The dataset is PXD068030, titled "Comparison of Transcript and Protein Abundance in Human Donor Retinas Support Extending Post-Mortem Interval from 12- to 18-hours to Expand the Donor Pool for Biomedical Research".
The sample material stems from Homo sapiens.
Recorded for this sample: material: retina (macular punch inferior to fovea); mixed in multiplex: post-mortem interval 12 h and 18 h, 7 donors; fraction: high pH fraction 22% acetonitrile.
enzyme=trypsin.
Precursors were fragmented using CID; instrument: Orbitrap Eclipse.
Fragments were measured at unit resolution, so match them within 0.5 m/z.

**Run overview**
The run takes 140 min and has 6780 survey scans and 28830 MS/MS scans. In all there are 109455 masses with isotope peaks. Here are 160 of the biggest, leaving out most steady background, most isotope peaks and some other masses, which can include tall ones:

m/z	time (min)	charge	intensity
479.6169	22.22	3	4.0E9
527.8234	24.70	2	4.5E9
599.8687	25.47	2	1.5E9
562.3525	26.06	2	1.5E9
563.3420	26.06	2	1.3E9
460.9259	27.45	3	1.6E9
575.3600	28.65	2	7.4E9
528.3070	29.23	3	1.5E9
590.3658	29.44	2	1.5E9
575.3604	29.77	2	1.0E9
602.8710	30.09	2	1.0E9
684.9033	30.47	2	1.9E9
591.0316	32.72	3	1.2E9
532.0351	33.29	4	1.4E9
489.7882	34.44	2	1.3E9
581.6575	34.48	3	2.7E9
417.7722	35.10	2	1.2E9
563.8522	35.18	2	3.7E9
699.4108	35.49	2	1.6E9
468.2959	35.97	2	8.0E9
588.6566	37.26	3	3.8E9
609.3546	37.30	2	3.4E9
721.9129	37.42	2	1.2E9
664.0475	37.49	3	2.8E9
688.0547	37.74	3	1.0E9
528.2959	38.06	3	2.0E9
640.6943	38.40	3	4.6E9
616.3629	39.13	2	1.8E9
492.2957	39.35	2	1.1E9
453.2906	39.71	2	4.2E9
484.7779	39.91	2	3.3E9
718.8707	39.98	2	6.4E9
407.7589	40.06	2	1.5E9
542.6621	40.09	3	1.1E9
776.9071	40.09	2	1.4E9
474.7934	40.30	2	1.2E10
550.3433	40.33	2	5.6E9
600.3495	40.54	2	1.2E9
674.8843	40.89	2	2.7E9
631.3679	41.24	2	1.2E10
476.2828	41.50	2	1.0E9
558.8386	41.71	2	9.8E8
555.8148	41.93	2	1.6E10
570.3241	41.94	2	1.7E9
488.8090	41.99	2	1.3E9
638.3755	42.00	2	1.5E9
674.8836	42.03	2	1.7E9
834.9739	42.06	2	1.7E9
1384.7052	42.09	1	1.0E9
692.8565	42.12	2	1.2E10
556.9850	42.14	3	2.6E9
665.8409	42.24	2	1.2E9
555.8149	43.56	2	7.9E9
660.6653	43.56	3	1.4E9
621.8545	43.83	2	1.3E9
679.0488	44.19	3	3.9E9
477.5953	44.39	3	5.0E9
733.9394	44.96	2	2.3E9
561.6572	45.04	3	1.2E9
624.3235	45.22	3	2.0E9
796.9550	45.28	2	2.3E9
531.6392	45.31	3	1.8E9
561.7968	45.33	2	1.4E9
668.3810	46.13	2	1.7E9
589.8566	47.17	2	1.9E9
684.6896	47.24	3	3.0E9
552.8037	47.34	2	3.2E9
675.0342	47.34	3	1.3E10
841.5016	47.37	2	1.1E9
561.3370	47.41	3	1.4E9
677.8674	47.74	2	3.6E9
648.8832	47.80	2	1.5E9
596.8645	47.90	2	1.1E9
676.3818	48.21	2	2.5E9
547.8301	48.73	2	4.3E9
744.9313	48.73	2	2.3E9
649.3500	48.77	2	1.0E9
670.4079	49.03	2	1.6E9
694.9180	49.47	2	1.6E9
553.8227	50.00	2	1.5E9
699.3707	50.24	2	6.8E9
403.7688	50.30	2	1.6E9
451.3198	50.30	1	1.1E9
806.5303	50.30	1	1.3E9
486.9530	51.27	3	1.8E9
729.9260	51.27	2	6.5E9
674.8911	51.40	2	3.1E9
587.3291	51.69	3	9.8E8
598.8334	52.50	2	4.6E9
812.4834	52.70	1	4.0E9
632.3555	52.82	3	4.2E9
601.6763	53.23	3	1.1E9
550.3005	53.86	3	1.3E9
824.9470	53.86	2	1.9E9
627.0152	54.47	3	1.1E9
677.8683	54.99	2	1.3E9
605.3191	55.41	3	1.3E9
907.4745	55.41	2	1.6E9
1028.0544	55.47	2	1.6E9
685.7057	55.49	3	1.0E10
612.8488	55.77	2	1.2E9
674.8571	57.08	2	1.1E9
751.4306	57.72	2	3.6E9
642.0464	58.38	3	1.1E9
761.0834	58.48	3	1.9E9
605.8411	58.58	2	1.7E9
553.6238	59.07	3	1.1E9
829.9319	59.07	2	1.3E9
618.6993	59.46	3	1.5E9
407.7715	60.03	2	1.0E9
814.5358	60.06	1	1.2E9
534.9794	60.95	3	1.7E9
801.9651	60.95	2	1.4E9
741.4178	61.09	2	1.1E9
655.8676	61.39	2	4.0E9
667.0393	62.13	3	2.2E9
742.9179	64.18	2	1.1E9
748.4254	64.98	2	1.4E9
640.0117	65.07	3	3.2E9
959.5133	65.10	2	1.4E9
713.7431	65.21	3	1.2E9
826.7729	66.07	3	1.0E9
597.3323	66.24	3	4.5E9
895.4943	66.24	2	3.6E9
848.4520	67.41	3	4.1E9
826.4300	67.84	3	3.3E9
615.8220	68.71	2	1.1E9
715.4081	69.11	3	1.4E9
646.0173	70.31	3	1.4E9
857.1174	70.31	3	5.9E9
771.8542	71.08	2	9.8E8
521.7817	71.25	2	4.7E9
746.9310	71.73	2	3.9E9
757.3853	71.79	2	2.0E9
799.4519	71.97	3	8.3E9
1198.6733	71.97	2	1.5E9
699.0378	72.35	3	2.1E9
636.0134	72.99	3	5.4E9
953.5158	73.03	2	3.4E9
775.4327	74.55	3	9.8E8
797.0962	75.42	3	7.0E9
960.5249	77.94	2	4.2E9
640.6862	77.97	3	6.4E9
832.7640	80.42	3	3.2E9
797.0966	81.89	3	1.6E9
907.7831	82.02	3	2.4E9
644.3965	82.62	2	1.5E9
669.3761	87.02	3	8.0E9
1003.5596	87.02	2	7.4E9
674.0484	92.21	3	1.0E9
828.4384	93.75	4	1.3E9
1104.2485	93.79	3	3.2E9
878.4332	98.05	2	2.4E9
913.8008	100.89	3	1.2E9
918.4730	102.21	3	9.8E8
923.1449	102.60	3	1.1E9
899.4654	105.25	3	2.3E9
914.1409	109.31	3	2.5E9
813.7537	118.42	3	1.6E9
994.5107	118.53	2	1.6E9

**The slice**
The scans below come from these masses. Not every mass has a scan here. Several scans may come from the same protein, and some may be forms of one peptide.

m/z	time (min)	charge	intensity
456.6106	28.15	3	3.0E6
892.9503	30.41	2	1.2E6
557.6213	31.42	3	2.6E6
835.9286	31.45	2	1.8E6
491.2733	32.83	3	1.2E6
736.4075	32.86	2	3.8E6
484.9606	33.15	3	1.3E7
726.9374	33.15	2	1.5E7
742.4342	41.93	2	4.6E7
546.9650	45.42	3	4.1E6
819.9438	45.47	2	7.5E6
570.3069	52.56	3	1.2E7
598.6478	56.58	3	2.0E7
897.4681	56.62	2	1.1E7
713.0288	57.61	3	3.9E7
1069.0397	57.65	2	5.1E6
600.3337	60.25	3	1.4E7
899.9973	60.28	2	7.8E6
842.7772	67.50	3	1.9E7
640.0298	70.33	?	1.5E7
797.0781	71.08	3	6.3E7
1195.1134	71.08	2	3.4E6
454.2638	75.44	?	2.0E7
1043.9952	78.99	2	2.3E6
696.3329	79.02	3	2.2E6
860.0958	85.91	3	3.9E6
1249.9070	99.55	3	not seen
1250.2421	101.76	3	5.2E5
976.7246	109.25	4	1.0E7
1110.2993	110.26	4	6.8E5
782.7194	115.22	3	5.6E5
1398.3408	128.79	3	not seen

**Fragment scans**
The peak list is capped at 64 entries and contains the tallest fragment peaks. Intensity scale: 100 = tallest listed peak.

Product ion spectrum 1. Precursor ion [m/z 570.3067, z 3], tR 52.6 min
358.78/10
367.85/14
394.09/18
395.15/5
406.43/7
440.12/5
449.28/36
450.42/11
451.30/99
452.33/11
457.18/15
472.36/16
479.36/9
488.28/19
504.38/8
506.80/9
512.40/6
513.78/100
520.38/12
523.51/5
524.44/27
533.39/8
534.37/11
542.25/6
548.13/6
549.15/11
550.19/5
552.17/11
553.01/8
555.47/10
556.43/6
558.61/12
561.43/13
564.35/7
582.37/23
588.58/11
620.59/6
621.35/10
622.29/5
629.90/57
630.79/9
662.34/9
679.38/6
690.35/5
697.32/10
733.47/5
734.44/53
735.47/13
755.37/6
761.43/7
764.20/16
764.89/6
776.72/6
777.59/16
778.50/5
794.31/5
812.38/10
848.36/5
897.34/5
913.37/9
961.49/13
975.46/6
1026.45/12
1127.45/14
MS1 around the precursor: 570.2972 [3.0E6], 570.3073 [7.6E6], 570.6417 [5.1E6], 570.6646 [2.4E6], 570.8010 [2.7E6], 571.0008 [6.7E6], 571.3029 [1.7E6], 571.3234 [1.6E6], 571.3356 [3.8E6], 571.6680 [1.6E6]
Candidates, best first:
1) [TMTpro]-TQSIYDDMK[TMTpro], very strong, 99%
From: Excitatory amino acid transporter 2 (SLC1A2, P43004)
Fragment annotation: 358.78 b_4-H2O(2+); 367.85 b_4(2+); 449.28 b_5(2+); 451.30 y_1; 452.33 y_1 13C; 479.36 y_5-H2O(2+); 488.28 y_5(2+); 506.80 b_6(2+); 534.37 b_2; 555.47 b_7-H2O(2+); 582.37 y_2; 588.58 y_7(2+); 621.35 b_3; 629.90 b_8(2+); 679.38 y_3-H2O; 697.32 y_3; 734.44 b_4; 735.47 b_4 13C; 812.38 y_4; 975.46 y_5; 1127.45 b_7

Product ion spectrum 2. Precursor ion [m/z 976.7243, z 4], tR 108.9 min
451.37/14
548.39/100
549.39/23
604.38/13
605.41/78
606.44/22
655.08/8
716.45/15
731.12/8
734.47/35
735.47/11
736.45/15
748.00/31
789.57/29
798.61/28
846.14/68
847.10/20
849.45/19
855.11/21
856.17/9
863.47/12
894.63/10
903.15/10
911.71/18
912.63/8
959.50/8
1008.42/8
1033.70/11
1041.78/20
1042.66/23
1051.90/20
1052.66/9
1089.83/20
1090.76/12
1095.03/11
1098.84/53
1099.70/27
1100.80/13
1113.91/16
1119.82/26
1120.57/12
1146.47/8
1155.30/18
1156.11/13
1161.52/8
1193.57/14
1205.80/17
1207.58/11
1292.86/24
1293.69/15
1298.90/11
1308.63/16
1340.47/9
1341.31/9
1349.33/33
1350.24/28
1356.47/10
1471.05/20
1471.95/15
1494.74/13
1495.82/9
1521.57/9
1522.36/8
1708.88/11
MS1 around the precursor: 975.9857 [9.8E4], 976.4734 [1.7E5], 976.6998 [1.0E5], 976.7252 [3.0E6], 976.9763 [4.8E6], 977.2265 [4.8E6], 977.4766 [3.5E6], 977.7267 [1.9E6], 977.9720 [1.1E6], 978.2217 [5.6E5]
Candidates, best first:
1) [TMTpro]-ATDGSLQSEDWTLNMEIC[Carbamidomethyl]DIINETEEGPK[TMTpro], very strong, 99%
From: TOM1-like protein 2 (TOM1L2, Q6ZVM7)
Fragment annotation: 451.37 y_1; 548.39 y_2; 549.39 y_2 13C; 604.38 y_8(2+); 605.41 y_3; 606.44 y_3 13C; 716.45 y_4-H2O; 734.47 y_4; 735.47 y_4 13C; 736.45 b_5; 748.00 b_11(2+); 849.45 b_6; 855.11 y_12(2+) or b_13(2+); 863.47 y_5; 903.15 b_14-H2O(2+); 911.71 y_13(2+) or b_14(2+); 959.50 b_7-H2O; 1041.78 y_15(2+); 1098.84 y_16(2+) or b_17(2+); 1155.30 y_17(2+); 1193.57 b_9; 1205.80 y_18(2+); 1207.58 y_8; 1292.86 b_20(2+); 1298.90 y_19(2+); 1308.63 b_10; 1349.33 b_21(2+); 1356.47 y_20(2+); 1471.05 b_23(2+); 1494.74 b_11; 1495.82 b_11 13C; 1521.57 b_24(2+); 1708.88 y_12 or b_13

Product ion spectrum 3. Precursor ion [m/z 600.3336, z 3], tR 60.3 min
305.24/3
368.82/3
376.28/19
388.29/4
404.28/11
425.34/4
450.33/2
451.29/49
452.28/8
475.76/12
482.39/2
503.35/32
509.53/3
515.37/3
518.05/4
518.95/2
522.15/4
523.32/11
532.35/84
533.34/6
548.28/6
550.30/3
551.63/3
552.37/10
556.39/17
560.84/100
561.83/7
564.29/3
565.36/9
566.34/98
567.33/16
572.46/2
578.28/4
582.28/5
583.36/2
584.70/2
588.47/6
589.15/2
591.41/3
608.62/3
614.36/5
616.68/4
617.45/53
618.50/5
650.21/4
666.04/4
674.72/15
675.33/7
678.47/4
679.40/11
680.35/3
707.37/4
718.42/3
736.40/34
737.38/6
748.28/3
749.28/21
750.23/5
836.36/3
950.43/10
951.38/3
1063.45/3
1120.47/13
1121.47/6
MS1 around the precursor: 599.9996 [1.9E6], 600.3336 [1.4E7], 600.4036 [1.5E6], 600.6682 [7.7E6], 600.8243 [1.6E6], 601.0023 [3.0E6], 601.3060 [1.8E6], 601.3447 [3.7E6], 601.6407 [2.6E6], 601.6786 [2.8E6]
Candidates, best first:
1) [TMTpro]-C[Carbamidomethyl]LEENLGIDK[TMTpro], very strong, 99%
From: Excitatory amino acid transporter 2 (SLC1A2, P43004)
Fragment annotation: 425.34 y_5(2+); 451.29 y_1; 452.28 y_1 13C; 475.76 b_5(2+); 482.39 y_6(2+); 523.32 b_6-H2O(2+); 532.35 b_6(2+); 548.28 y_2-H2O; 550.30 a_2; 560.84 b_7(2+); 566.34 y_2; 567.33 y_2 13C; 578.28 b_2; 617.45 b_8(2+); 674.72 b_9(2+); 679.40 y_3; 680.35 y_3 13C; 707.37 b_3; 718.42 y_4-H2O; 736.40 y_4; 737.38 y_4 13C; 836.36 b_4; 950.43 b_5; 951.38 b_5 13C; 1063.45 b_6; 1120.47 b_7; 1121.47 b_7 13C

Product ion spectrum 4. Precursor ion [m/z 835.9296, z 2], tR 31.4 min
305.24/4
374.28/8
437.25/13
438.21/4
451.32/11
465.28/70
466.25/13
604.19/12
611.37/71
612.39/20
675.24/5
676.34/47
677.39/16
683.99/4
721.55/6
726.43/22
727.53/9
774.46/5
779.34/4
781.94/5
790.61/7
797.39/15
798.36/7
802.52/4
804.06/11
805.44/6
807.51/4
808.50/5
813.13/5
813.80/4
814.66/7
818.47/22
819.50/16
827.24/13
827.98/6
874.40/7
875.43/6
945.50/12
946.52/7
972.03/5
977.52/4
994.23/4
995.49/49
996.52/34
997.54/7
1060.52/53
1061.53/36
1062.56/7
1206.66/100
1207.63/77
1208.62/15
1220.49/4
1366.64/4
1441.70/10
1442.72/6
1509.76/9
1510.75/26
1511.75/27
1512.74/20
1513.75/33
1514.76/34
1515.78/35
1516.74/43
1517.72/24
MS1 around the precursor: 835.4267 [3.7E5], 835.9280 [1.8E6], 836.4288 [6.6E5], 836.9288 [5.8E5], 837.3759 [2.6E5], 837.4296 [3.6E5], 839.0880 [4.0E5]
Candidates, best first:
1) [TMTpro]-C[Carbamidomethyl]PNPTADC[Carbamidomethyl]K[TMTpro], very strong, 99%
From: CD59 glycoprotein (CD59, P13987)
Fragment annotation: 437.25 a_1; 451.32 y_1; 465.28 b_1; 466.25 b_1 13C; 604.19 y_8(2+); 611.37 y_2; 612.39 y_2 13C; 676.34 b_3; 677.39 b_3 13C; 726.43 y_3; 727.53 y_3 13C; 779.34 y_4-H2O; 797.39 y_4; 798.36 y_4 13C; 827.24 parent-H2O(2+); 874.40 b_5; 945.50 b_6; 946.52 b_6 13C; 977.52 y_6-H2O; 995.49 y_6; 996.52 y_6 13C; 1060.52 b_7; 1061.53 b_7 13C; 1206.66 y_8; 1207.63 y_8 13C; 1220.49 b_8

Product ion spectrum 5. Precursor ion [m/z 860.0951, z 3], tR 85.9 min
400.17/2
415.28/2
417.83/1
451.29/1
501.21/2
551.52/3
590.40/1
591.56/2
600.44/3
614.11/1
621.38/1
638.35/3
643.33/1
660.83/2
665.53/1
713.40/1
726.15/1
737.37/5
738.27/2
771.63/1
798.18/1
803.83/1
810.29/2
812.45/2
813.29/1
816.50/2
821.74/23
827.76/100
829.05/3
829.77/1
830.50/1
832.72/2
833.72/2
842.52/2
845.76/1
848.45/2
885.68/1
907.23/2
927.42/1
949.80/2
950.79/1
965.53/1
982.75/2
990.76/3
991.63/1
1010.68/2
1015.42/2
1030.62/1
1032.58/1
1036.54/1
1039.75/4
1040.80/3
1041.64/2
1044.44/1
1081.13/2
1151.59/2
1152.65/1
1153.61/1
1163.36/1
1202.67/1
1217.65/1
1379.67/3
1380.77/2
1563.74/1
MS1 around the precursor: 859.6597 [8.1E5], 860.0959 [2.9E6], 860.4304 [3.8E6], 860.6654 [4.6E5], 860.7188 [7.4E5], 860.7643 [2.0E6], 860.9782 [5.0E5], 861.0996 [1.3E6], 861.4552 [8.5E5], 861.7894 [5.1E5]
Candidates, best first:
1) [TMTpro]-GVEFPMADLDALS[Phospho]PIHTPQR, very strong, 98%
From: TOM1-like protein 2 (TOM1L2, Q6ZVM7)
Fragment annotation: 501.21 y_4; 551.52 y_10-H3PO4(2+); 600.44 y_10(2+); 638.35 y_5; 737.37 b_4; 738.27 b_4 13C; 827.76 parent-H3PO4(3+); 848.45 y_7; 990.76 b_16-H3PO4(2+); 1010.68 y_18-H3PO4(2+); 1039.75 b_16(2+); 1081.13 b_17-H2O(2+); 1151.59 b_8; 1152.65 b_8 13C; 1379.67 b_10; 1380.77 b_10 13C

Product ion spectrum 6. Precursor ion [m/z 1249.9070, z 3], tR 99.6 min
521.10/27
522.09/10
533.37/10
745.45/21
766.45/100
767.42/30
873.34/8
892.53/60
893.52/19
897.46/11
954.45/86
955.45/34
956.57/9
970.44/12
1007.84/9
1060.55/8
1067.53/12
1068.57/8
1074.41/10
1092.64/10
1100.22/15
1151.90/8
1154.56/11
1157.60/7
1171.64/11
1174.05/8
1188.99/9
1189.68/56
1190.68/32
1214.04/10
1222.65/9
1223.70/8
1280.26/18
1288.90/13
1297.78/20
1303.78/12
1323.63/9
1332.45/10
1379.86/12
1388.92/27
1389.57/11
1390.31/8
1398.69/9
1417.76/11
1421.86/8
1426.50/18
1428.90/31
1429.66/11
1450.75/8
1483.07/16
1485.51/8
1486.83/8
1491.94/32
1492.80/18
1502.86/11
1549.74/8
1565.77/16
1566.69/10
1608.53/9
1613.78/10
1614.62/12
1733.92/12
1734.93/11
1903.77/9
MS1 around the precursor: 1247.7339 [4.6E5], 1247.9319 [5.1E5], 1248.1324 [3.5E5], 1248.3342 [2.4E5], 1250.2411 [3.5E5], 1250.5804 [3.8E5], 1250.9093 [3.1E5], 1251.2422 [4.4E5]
Candidates, best first:
1) [TMTpro]-DLPDFPSINM[Oxidation]DPAGLDDEDDTSIGMPSLMYR, very strong, 98%
From: Reticulophagy regulator 3 (RETREG3, Q86VR2)
Fragment annotation: 533.37 b_2; 745.45 b_4; 766.45 y_6; 767.42 y_6 13C; 892.53 b_5; 893.52 b_5 13C; 897.46 y_7; 954.45 y_8; 955.45 y_8 13C; 970.44 y_17-H2O(2+); 1007.84 y_18(2+); 1067.53 y_9; 1068.57 y_9 13C; 1154.56 y_10; 1171.64 b_8-H2O; 1189.68 b_8 or b_19(2+); 1214.04 y_22-H2O(2+); 1280.26 y_23(2+); 1297.78 b_21(2+); 1303.78 b_9; 1426.50 b_24(2+); 1428.90 y_26(2+); 1450.75 b_10; 1491.94 b_25(2+); 1565.77 b_11; 1566.69 b_11 13C; 1608.53 y_29(2+); 1614.62 y_14; 1733.92 b_13; 1734.93 b_13 13C

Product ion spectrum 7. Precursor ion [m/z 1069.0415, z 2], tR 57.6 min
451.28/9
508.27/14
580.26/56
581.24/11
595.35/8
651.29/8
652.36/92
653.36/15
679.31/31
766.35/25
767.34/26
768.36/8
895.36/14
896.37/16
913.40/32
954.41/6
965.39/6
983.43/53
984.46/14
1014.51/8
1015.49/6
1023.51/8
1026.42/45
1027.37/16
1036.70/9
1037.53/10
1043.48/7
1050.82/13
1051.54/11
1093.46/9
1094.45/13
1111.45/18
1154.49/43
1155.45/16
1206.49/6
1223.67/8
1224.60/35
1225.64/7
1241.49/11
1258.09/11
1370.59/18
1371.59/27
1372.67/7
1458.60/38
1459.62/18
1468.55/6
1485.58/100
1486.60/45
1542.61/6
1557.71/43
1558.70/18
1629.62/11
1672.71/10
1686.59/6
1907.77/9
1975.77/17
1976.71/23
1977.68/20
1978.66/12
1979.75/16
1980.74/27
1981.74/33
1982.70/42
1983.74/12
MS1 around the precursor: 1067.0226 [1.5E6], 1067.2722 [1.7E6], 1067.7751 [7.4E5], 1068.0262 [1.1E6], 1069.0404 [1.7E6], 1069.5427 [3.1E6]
Candidates, best first:
1) [TMTpro]-C[Carbamidomethyl]DVSFLQSEDGSGK[TMTpro], very strong, 99%
From: Hexokinase-2 (HK2, P52789)
Fragment annotation: 451.28 y_1; 508.27 y_2; 580.26 b_2; 581.24 b_2 13C; 595.35 y_3; 651.29 a_3; 652.36 y_4; 653.36 y_4 13C; 679.31 b_3; 766.35 b_4; 767.34 y_5; 768.36 y_5 13C; 895.36 b_5-H2O; 896.37 y_6; 913.40 b_5; 965.39 y_7-H2O; 983.43 y_7; 984.46 y_7 13C; 1026.42 b_6; 1027.37 b_6 13C; 1093.46 y_8-H2O; 1094.45 y_8-NH3; 1111.45 y_8; 1154.49 b_7; 1155.45 b_7 13C; 1206.49 y_9-H2O; 1223.67 b_8-H2O; 1224.60 y_9; 1225.64 y_9 13C; 1241.49 b_8; 1370.59 b_9; 1371.59 y_10; 1372.67 y_10 13C; 1458.60 y_11; 1459.62 y_11 13C; 1468.55 b_10-NH3; 1485.58 b_10; 1486.60 b_10 13C; 1542.61 b_11; 1557.71 y_12; 1558.70 y_12 13C; 1629.62 b_12; 1672.71 y_13; 1686.59 b_13

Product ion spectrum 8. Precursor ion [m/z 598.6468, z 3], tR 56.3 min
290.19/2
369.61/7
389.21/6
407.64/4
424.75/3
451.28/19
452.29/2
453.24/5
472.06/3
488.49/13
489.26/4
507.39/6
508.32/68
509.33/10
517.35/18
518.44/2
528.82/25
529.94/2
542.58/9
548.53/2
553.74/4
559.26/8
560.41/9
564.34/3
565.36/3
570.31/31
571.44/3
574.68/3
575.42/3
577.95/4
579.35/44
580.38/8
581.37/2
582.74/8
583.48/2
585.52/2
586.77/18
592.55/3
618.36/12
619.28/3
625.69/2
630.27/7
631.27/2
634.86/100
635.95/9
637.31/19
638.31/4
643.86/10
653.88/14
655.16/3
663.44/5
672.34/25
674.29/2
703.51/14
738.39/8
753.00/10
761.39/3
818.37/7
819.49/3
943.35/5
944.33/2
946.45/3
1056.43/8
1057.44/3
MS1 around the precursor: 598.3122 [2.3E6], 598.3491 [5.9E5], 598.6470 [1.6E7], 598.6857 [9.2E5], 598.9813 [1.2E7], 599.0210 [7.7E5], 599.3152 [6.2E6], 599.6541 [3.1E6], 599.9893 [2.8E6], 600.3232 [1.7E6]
Candidates, best first:
1) [TMTpro]-AAQLC[Carbamidomethyl]GAGMAAVVDR, strong, 90%
From: Hexokinase-2 (HK2, P52789)
Fragment annotation: 290.19 y_2; 389.21 y_3; 488.49 y_4 or b_7(2+); 508.32 b_8-H2O(2+); 517.35 b_8(2+); 553.74 y_11(2+); 559.26 y_5; 575.42 b_3; 618.36 b_10(2+); 630.27 y_6; 631.27 y_6 13C; 653.88 b_11(2+); 674.29 y_13(2+); 703.51 b_12(2+); 753.00 b_13(2+); 761.39 y_7; 818.37 y_8; 819.49 y_8 13C; 946.45 y_10

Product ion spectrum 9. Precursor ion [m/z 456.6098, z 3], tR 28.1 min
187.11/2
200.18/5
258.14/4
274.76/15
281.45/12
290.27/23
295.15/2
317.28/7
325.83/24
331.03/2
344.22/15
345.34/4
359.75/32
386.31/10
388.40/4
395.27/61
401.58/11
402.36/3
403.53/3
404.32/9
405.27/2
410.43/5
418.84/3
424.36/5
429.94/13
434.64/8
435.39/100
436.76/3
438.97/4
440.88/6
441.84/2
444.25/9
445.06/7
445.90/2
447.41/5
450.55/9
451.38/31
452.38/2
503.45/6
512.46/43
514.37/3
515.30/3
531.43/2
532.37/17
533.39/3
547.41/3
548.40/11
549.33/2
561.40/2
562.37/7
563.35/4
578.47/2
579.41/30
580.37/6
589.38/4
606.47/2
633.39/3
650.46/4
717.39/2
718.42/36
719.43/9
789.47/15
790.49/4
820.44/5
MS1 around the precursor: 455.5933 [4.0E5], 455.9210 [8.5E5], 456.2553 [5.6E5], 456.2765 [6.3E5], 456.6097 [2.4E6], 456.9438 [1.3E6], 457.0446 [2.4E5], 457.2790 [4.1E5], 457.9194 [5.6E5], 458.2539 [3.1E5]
Candidates, best first:
1) [TMTpro]-VQGEAQK[TMTpro], very strong, 99%
From: IQ motif and SEC7 domain-containing protein 1 (IQSEC1, Q6DN90) (or a close relative)
Fragment annotation: 290.27 y_2(2+); 325.83 y_3(2+); 359.75 b_4(2+); 386.31 b_5-H2O(2+); 395.27 b_5(2+); 404.32 b_1; 405.27 b_1 13C; 418.84 y_5(2+); 451.38 y_1; 452.38 y_1 13C; 514.37 b_2-H2O; 515.30 b_2-NH3; 532.37 b_2; 533.39 b_2 13C; 562.37 y_2-NH3; 579.41 y_2; 580.37 y_2 13C; 589.38 b_3; 633.39 y_3-NH3; 650.46 y_3; 718.42 b_4; 719.43 b_4 13C; 789.47 b_5; 790.49 b_5 13C

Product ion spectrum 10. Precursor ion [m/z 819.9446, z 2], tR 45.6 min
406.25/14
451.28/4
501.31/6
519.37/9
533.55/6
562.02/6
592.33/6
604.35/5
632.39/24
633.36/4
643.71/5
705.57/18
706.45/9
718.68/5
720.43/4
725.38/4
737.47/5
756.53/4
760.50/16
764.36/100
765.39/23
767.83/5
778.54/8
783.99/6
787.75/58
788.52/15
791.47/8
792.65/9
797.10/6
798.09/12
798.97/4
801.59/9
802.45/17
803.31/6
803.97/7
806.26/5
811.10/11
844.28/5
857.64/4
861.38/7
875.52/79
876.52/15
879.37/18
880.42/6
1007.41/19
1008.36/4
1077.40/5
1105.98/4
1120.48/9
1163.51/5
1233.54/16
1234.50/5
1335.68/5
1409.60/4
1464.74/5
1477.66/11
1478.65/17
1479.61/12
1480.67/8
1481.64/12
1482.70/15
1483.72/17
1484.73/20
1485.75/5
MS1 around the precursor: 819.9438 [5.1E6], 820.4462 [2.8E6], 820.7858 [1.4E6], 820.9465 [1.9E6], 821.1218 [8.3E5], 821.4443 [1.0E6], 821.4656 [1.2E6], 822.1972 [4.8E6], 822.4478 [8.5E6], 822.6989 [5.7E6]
Candidates, best first:
1) [TMTpro]-TLIQN[Deamidated]C[Carbamidomethyl]GASTIR, very strong, 99%
From: T-complex protein 1 subunit gamma (CCT3, P49368)
Fragment annotation: 406.25 b_1; 501.31 b_2-H2O; 519.37 b_2; 632.39 b_3; 633.36 b_3 13C; 760.50 b_4; 764.36 y_7; 765.39 y_7 13C; 811.10 parent-H2O(2+); 861.38 y_8-H2O; 875.52 b_5; 876.52 b_5 13C; 879.37 y_8; 880.42 y_8 13C; 1007.41 y_9; 1008.36 y_9 13C; 1120.48 y_10; 1163.51 b_8; 1233.54 y_11 or b_9-NH3; 1464.74 b_11

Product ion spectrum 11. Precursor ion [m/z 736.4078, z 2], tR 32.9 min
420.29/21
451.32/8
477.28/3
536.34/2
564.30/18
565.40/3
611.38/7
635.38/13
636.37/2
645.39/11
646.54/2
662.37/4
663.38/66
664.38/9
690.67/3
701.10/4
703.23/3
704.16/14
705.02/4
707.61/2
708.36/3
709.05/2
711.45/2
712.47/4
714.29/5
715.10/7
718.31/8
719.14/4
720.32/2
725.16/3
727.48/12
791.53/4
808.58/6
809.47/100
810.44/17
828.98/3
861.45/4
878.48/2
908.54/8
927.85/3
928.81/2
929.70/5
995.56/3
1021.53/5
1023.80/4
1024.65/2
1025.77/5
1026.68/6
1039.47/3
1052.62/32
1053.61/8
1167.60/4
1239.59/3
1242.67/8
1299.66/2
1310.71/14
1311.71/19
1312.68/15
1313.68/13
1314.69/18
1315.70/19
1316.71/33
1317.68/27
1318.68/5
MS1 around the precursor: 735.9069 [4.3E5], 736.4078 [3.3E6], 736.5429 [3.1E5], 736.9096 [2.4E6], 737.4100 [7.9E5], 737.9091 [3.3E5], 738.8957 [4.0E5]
Candidates, best first:
1) [TMTpro]-N[Deamidated]GSVPTC[Carbamidomethyl]K[TMTpro], very strong, 99%
From: Unconventional myosin-Ib (MYO1B, O43795)
Fragment annotation: 420.29 b_1; 451.32 y_1; 477.28 b_2; 536.34 a_3; 564.30 b_3; 565.40 b_3 13C; 611.38 y_2; 635.38 a_4; 645.39 b_4-H2O; 646.54 b_4-H2O 13C; 663.38 b_4; 664.38 b_4 13C; 712.47 y_3; 727.48 parent-H2O(2+); 791.53 y_4-H2O; 809.47 y_4; 810.44 y_4 13C; 861.45 b_6; 908.54 y_5; 995.56 y_6; 1021.53 b_7; 1052.62 y_7; 1053.61 y_7 13C

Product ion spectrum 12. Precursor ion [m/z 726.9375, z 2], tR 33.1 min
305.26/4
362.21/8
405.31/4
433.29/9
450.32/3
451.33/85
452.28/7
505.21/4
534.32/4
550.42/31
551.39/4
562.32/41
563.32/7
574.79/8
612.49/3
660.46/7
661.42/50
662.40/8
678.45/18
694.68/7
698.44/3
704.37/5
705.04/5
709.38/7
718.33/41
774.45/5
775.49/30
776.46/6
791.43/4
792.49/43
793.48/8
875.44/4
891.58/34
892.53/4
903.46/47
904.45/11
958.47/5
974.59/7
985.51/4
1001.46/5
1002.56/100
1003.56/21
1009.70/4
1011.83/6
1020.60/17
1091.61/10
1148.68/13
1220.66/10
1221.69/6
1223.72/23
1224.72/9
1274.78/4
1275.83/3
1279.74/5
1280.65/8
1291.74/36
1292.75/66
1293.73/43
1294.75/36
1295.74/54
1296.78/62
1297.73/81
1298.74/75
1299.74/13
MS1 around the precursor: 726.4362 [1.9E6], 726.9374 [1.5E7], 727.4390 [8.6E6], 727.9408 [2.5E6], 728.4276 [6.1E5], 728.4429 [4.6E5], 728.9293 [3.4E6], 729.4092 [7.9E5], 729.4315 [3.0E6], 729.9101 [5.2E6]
Candidates, best first:
1) [TMTpro]-GAEVNQVK[TMTpro], very strong, 99%
From: Unconventional myosin-Ib (MYO1B, O43795)
Fragment annotation: 362.21 b_1; 405.31 a_2; 433.29 b_2; 451.33 y_1; 452.28 y_1 13C; 534.32 a_3; 550.42 y_2; 551.39 y_2 13C; 562.32 b_3; 563.32 b_3 13C; 660.46 y_3-H2O; 661.42 b_4; 662.40 b_4 13C; 678.45 y_3; 718.33 parent-H2O(2+); 774.45 y_4-H2O; 775.49 b_5 or y_4-NH3; 792.49 y_4; 793.48 y_4 13C; 891.58 y_5; 892.53 y_5 13C; 903.46 b_6; 904.45 b_6 13C; 974.59 a_7; 985.51 b_7-NH3; 1002.56 b_7; 1020.60 y_6; 1091.61 y_7

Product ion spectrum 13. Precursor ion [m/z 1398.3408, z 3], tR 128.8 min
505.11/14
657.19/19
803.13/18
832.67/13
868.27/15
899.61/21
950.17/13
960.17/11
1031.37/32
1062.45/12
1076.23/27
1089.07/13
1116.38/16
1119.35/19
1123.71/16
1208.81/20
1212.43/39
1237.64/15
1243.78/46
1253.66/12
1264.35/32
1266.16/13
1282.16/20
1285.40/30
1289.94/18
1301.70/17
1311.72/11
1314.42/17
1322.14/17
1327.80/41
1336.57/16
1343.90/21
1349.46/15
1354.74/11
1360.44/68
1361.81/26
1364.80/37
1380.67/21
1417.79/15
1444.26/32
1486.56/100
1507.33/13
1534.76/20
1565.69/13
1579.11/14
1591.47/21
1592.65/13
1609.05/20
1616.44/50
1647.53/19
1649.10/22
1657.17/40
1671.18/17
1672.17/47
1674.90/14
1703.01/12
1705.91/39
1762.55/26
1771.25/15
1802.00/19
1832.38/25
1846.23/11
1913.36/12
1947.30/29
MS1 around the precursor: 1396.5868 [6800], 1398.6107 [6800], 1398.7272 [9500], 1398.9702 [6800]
Candidates, best first: unknown

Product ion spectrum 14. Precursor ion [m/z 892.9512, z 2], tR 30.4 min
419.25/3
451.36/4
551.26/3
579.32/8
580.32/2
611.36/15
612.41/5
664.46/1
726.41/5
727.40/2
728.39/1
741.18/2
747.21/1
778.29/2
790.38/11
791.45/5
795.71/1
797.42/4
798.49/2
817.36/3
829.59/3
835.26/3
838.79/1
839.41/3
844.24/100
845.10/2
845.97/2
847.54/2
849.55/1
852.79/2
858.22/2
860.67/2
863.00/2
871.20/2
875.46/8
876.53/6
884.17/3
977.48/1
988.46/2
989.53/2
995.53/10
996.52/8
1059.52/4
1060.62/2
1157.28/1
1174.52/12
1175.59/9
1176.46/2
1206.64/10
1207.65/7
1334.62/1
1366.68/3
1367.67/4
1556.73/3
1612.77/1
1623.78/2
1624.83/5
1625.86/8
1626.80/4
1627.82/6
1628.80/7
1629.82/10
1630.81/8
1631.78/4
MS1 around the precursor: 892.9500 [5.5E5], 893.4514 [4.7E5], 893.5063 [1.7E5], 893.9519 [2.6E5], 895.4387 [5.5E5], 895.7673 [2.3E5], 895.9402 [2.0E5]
Relative to scan 4, the neutral mass is about 114.04 Da heavier. Recurring here: scan 4's y_1, y_2, y_3, y_4, y_6 and y_8. Shifted by that mass: that scan's b_1 to 579.32 (b_2 here), b_3 to 790.38 (b_4 here), b_5 to 988.46 (b_6 here), b_6 to 1059.52 (b_7 here), b_7 to 1174.52 (b_8 here).
Candidates, best first:
1) [TMTpro]-NC[Carbamidomethyl]PNPTADC[Carbamidomethyl]K[TMTpro], very strong, 99%
From: CD59 glycoprotein (CD59, P13987)
Fragment annotation: 419.25 b_1; 451.36 y_1; 551.26 a_2; 579.32 b_2; 580.32 b_2 13C; 611.36 y_2; 612.41 y_2 13C; 726.41 y_3; 727.40 y_3 13C; 790.38 b_4; 791.45 b_4 13C; 797.42 y_4; 798.49 y_4 13C; 884.17 parent-H2O(2+); 977.48 y_6-H2O; 988.46 b_6; 989.53 b_6 13C; 995.53 y_6; 1059.52 b_7; 1060.62 b_7 13C; 1174.52 b_8; 1175.59 b_8 13C; 1206.64 y_8; 1207.65 y_8 13C; 1334.62 b_9; 1366.68 y_9; 1367.67 y_9 13C

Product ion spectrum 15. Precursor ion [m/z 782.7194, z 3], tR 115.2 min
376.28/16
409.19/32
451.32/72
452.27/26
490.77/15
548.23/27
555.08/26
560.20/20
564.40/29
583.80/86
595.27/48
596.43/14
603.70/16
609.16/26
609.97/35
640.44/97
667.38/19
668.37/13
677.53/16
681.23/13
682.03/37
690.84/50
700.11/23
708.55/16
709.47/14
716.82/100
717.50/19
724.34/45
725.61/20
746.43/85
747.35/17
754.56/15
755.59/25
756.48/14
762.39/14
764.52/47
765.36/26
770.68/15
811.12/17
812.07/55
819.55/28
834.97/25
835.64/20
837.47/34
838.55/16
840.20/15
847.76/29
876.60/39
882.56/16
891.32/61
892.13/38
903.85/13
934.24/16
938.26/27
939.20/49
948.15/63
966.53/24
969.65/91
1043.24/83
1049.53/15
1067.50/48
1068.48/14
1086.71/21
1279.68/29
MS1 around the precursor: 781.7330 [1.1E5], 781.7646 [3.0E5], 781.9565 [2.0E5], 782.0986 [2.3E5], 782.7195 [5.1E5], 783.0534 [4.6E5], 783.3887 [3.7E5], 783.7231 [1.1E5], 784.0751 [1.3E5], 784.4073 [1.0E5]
Candidates, best first:
1) [TMTpro]-APSSDFADAITELEDAFSR, very strong, 99%
From: IQ motif and SEC7 domain-containing protein 1 (IQSEC1, Q6DN90)
Fragment annotation: 376.28 b_1; 409.19 y_3; 560.20 b_3; 583.80 b_9(2+); 595.27 y_5; 596.43 y_5 13C; 640.44 b_10(2+); 682.03 b_11-H2O(2+); 690.84 b_11(2+); 724.34 y_6; 746.43 b_12-H2O(2+); 755.59 b_12(2+); 762.39 b_5; 812.07 b_13(2+); 837.47 y_7; 838.55 y_7 13C; 876.60 b_14(2+); 934.24 b_15(2+); 966.53 y_8; 969.65 b_16(2+); 1043.24 b_17(2+); 1049.53 y_9-H2O; 1067.50 y_9; 1068.48 y_9 13C; 1086.71 b_18(2+); 1279.68 b_10

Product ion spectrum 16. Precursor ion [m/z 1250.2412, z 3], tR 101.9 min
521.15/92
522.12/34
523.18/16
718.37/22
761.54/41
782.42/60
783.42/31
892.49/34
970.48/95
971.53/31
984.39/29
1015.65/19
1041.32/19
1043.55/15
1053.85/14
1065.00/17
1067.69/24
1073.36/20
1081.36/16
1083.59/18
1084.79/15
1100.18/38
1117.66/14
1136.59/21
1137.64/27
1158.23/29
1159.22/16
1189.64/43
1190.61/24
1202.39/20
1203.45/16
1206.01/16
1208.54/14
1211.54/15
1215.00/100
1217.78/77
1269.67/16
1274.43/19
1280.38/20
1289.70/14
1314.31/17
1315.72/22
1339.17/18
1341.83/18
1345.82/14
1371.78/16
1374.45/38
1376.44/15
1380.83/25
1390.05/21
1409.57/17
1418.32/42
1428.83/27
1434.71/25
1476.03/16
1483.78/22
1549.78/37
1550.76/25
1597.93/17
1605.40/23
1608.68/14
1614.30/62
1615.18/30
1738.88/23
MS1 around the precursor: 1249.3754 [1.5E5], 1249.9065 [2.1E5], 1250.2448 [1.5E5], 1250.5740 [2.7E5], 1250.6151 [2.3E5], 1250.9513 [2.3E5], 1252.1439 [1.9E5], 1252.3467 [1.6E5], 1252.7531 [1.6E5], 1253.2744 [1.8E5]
Candidates, best first:
1) [TMTpro]-DLPDFPSINMDPAGLDDEDDTSIGMPSLM[Oxidation]YR via the M+1 peak, moderate, 75%
2) [TMTpro]-DLPDFPSINMDPAGLDDEDDTSIGMP[Oxidation]SLMYR via the M+1 peak, very weak, 15%
Localization is not certain.
From: Reticulophagy regulator 3 (RETREG3, Q86VR2)
Fragment annotation (best match): 782.42 y_6; 783.42 y_6 13C; 892.49 b_5; 970.48 y_8; 971.53 y_8 13C; 1083.59 y_9; 1084.79 y_9 13C; 1100.18 y_20(2+); 1189.64 b_8; 1190.61 b_8 13C; 1289.70 b_21(2+); 1418.32 b_24(2+); 1428.83 y_26(2+); 1434.71 b_10; 1483.78 b_25(2+); 1549.78 b_11; 1550.76 b_11 13C; 1608.68 y_29(2+)

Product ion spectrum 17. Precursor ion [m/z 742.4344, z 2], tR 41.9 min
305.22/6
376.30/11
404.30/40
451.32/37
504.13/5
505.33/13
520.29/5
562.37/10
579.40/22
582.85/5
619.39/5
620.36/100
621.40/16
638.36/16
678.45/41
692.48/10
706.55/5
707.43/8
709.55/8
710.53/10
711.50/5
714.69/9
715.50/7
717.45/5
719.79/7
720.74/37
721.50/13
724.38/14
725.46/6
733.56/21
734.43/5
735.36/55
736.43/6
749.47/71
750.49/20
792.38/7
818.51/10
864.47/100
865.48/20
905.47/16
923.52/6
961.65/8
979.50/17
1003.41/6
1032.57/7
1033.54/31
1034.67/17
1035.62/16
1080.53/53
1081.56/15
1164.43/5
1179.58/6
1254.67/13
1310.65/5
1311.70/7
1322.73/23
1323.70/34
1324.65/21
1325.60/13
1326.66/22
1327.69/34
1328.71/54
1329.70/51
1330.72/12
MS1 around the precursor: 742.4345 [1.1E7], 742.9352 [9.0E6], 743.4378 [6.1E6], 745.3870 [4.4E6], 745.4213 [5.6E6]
Candidates, best first:
1) [TMTpro]-VTDN[Deamidated]GLQK[TMTpro], very strong, 98%
From: Hexokinase-2 (HK2, P52789)
Fragment annotation: 376.30 a_1; 404.30 b_1; 451.32 y_1; 505.33 b_2; 562.37 y_2-NH3; 579.40 y_2; 620.36 b_3; 621.40 b_3 13C; 692.48 y_3; 717.45 b_4-H2O; 733.56 parent-H2O(2+); 735.36 b_4; 736.43 b_4 13C; 749.47 y_4; 750.49 y_4 13C; 792.38 b_5; 864.47 y_5; 865.48 y_5 13C; 905.47 b_6; 979.50 y_6; 1033.54 b_7; 1034.67 b_7 13C; 1080.53 y_7; 1081.56 y_7 13C

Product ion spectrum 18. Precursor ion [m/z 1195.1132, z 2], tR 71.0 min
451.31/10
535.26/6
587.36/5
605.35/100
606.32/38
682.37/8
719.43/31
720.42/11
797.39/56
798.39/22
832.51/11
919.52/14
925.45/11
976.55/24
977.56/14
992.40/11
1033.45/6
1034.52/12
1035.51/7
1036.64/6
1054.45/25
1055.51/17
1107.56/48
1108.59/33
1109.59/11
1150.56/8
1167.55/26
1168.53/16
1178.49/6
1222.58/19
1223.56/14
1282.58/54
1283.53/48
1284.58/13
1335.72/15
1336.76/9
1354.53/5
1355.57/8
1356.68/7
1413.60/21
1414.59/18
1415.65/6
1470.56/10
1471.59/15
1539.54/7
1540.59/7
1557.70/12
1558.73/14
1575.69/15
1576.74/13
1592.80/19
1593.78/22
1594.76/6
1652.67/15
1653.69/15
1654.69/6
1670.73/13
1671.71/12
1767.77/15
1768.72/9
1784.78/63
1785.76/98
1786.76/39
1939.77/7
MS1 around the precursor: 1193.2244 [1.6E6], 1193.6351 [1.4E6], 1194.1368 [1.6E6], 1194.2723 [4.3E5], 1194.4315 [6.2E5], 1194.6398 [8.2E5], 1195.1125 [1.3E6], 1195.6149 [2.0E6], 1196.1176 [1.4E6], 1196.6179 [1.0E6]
Candidates, best first:
1) [TMTpro]-TEFDQEIDMGSLNPGK[TMTpro], very strong, 99%
From: Hexokinase-2 (HK2, P52789)
Fragment annotation: 451.31 y_1; 535.26 b_2; 587.36 y_3-H2O; 605.35 y_3; 606.32 y_3 13C; 682.37 b_3; 719.43 y_4; 720.42 y_4 13C; 797.39 b_4; 798.39 b_4 13C; 832.51 y_5; 919.52 y_6; 925.45 b_5; 976.55 y_7; 977.56 y_7 13C; 992.40 y_15(2+); 1054.45 b_6; 1055.51 b_6 13C; 1107.56 y_8; 1108.59 y_8 13C; 1150.56 b_7-NH3; 1167.55 b_7; 1168.53 b_7 13C; 1222.58 y_9; 1223.56 y_9 13C; 1282.58 b_8; 1283.53 b_8 13C; 1335.72 y_10; 1336.76 y_10 13C; 1413.60 b_9; 1414.59 b_9 13C; 1470.56 b_10; 1539.54 b_11-H2O; 1540.59 b_11-NH3; 1557.70 b_11; 1558.73 b_11 13C; 1575.69 y_12-NH3; 1576.74 y_12-NH3 13C; 1592.80 y_12; 1593.78 y_12 13C; 1652.67 b_12-H2O; 1670.73 b_12; 1671.71 b_12 13C; 1767.77 b_13-NH3; 1768.72 b_13-NH3 13C; 1784.78 b_13

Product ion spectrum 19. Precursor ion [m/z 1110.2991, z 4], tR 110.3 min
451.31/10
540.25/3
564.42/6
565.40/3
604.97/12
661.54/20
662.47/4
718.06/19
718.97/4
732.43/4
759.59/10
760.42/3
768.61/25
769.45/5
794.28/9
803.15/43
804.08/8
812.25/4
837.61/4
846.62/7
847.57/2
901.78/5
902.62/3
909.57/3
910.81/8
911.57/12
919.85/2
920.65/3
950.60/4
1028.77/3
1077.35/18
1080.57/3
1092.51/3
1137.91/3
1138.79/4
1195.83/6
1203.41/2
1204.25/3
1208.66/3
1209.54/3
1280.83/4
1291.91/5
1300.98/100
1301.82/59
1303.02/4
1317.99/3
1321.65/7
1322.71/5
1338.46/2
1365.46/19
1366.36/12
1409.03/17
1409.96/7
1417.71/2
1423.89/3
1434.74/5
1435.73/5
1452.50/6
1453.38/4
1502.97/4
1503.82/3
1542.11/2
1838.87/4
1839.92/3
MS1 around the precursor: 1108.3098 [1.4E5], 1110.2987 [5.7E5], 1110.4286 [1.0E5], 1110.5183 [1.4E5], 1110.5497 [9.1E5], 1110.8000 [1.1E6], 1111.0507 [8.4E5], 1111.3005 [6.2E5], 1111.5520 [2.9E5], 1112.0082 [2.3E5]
Candidates, best first:
1) [TMTpro]-QGLEAM[Oxidation]EEILTSSEPLDPAEVGDLFYDC[Carbamidomethyl]VDTEIK[TMTpro], very strong, 99%
From: Secernin-1 (SCRN1, Q12765)
Fragment annotation: 451.31 y_1; 564.42 y_2; 604.97 b_8(2+); 661.54 b_9(2+); 718.06 b_10(2+); 732.43 b_4; 768.61 b_11(2+); 803.15 b_12-H2O(2+); 909.57 y_5; 911.57 y_12(2+); 950.60 b_6; 1208.66 b_8; 1209.54 b_8 13C; 1280.83 b_21(2+); 1300.98 y_20(2+); 1321.65 b_9; 1322.71 b_9 13C; 1365.46 y_21(2+); 1409.03 y_22(2+); 1417.71 b_10-NH3; 1434.74 b_10; 1435.73 b_10 13C; 1838.87 b_14; 1839.92 b_14 13C

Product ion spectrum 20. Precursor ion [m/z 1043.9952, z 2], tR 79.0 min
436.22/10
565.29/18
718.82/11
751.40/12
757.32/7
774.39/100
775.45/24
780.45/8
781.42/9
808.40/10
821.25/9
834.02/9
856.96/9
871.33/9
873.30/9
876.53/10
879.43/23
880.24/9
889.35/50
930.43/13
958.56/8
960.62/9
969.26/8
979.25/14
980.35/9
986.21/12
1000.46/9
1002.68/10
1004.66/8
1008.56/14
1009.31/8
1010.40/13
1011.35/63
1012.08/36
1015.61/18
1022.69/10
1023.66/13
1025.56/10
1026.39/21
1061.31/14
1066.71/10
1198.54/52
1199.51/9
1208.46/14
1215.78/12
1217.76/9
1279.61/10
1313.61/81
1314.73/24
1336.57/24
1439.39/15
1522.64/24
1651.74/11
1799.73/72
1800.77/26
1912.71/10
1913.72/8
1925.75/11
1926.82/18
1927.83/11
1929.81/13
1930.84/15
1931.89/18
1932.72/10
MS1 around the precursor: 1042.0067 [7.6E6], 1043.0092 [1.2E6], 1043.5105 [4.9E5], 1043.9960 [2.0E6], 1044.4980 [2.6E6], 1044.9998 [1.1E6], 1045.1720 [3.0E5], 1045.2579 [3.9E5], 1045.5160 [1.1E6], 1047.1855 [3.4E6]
Candidates, best first:
1) [TMTpro]-MEWGAFGDDGSLNDIR, very strong, 99%
From: Hexokinase-2 (HK2, P52789)
Fragment annotation: 436.22 b_1; 565.29 b_2; 751.40 b_3; 757.32 y_7-NH3; 774.39 y_7; 775.45 y_7 13C; 780.45 a_4; 808.40 b_4; 879.43 b_5; 880.24 b_5 13C; 889.35 y_8; 1008.56 b_6-H2O; 1026.39 b_6; 1061.31 y_10; 1198.54 b_8; 1199.51 b_8 13C; 1208.46 y_11; 1279.61 y_12; 1313.61 b_9; 1314.73 b_9 13C; 1336.57 y_13; 1522.64 y_14; 1651.74 y_15; 1799.73 b_14; 1800.77 b_14 13C; 1912.71 b_15; 1913.72 b_15 13C

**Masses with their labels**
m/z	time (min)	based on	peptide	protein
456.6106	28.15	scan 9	[TMTpro]-VQGEAQK[TMTpro]	IQSEC1 (or a close relative)
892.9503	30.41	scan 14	[TMTpro]-NC[Carbamidomethyl]PNPTADC[Carbamidomethyl]K[TMTpro]	CD59
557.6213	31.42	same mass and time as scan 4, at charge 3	[TMTpro]-C[Carbamidomethyl]PNPTADC[Carbamidomethyl]K[TMTpro]	CD59
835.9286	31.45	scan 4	[TMTpro]-C[Carbamidomethyl]PNPTADC[Carbamidomethyl]K[TMTpro]	CD59
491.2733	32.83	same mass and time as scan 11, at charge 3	[TMTpro]-N[Deamidated]GSVPTC[Carbamidomethyl]K[TMTpro]	MYO1B
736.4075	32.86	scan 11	[TMTpro]-N[Deamidated]GSVPTC[Carbamidomethyl]K[TMTpro]	MYO1B
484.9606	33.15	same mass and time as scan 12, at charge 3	[TMTpro]-GAEVNQVK[TMTpro]	MYO1B
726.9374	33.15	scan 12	[TMTpro]-GAEVNQVK[TMTpro]	MYO1B
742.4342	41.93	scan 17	[TMTpro]-VTDN[Deamidated]GLQK[TMTpro]	HK2
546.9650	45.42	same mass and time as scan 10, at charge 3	[TMTpro]-TLIQN[Deamidated]C[Carbamidomethyl]GASTIR	CCT3
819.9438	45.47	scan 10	[TMTpro]-TLIQN[Deamidated]C[Carbamidomethyl]GASTIR	CCT3
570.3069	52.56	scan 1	[TMTpro]-TQSIYDDMK[TMTpro]	SLC1A2
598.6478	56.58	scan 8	[TMTpro]-AAQLC[Carbamidomethyl]GAGMAAVVDR	HK2
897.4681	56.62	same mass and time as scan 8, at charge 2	[TMTpro]-AAQLC[Carbamidomethyl]GAGMAAVVDR	HK2
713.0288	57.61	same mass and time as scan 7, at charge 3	[TMTpro]-C[Carbamidomethyl]DVSFLQSEDGSGK[TMTpro]	HK2
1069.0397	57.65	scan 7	[TMTpro]-C[Carbamidomethyl]DVSFLQSEDGSGK[TMTpro]	HK2
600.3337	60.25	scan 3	[TMTpro]-C[Carbamidomethyl]LEENLGIDK[TMTpro]	SLC1A2
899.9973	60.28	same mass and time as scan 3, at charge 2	[TMTpro]-C[Carbamidomethyl]LEENLGIDK[TMTpro]	SLC1A2
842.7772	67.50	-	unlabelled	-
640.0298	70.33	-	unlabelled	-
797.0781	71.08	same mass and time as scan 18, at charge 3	[TMTpro]-TEFDQEIDMGSLNPGK[TMTpro]	HK2
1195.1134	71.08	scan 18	[TMTpro]-TEFDQEIDMGSLNPGK[TMTpro]	HK2
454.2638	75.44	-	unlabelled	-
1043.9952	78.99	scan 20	[TMTpro]-MEWGAFGDDGSLNDIR	HK2
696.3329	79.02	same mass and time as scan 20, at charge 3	[TMTpro]-MEWGAFGDDGSLNDIR	HK2
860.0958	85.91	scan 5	[TMTpro]-GVEFPMADLDALS[Phospho]PIHTPQR	TOM1L2
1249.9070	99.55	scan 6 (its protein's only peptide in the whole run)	[TMTpro]-DLPDFPSINM[Oxidation]DPAGLDDEDDTSIGMPSLMYR	RETREG3 (rests on one peptide)
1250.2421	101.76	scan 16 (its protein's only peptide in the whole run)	[TMTpro]-DLPDFPSINMDPAGLDDEDDTSIGMPSLM[Oxidation]YR via the M+1 peak (site uncertain)	RETREG3 (rests on one peptide)
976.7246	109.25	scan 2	[TMTpro]-ATDGSLQSEDWTLNMEIC[Carbamidomethyl]DIINETEEGPK[TMTpro]	TOM1L2
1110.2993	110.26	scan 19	[TMTpro]-QGLEAM[Oxidation]EEILTSSEPLDPAEVGDLFYDC[Carbamidomethyl]VDTEIK[TMTpro]	SCRN1
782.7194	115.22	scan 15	[TMTpro]-APSSDFADAITELEDAFSR	IQSEC1
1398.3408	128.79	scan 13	unlabelled	-

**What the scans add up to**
- Scans 1 and 3: 2 peptides of Excitatory amino acid transporter 2 (SLC1A2, P43004). These scans cover residues 374-383 and 519-527 of its 574 residues.
- Scans 2 and 5: 2 peptides of TOM1-like protein 2 (TOM1L2, Q6ZVM7). These scans cover residues 20-48 and 148-167 of its 507 residues.
- Scans 4 and 14: 2 peptides of CD59 glycoprotein (CD59, P13987). These scans cover residues 30-39 of its 128 residues.
- Scans 7, 8, 17, 18 and 20: 5 peptides of Hexokinase-2 (HK2, P52789). These scans cover residues 97-104, 259-290, 830-844 and 886-899 of its 917 residues.
- Scans 9 and 15: 2 peptides of IQ motif and SEC7 domain-containing protein 1 (IQSEC1, Q6DN90). These scans cover residues 227-245 and 617-623 of its 963 residues. 1 of the peptides could also come from a close relative.
- Scans 11 and 12: 2 peptides of Unconventional myosin-Ib (MYO1B, O43795). These scans cover residues 132-139 and 1117-1124 of its 1136 residues.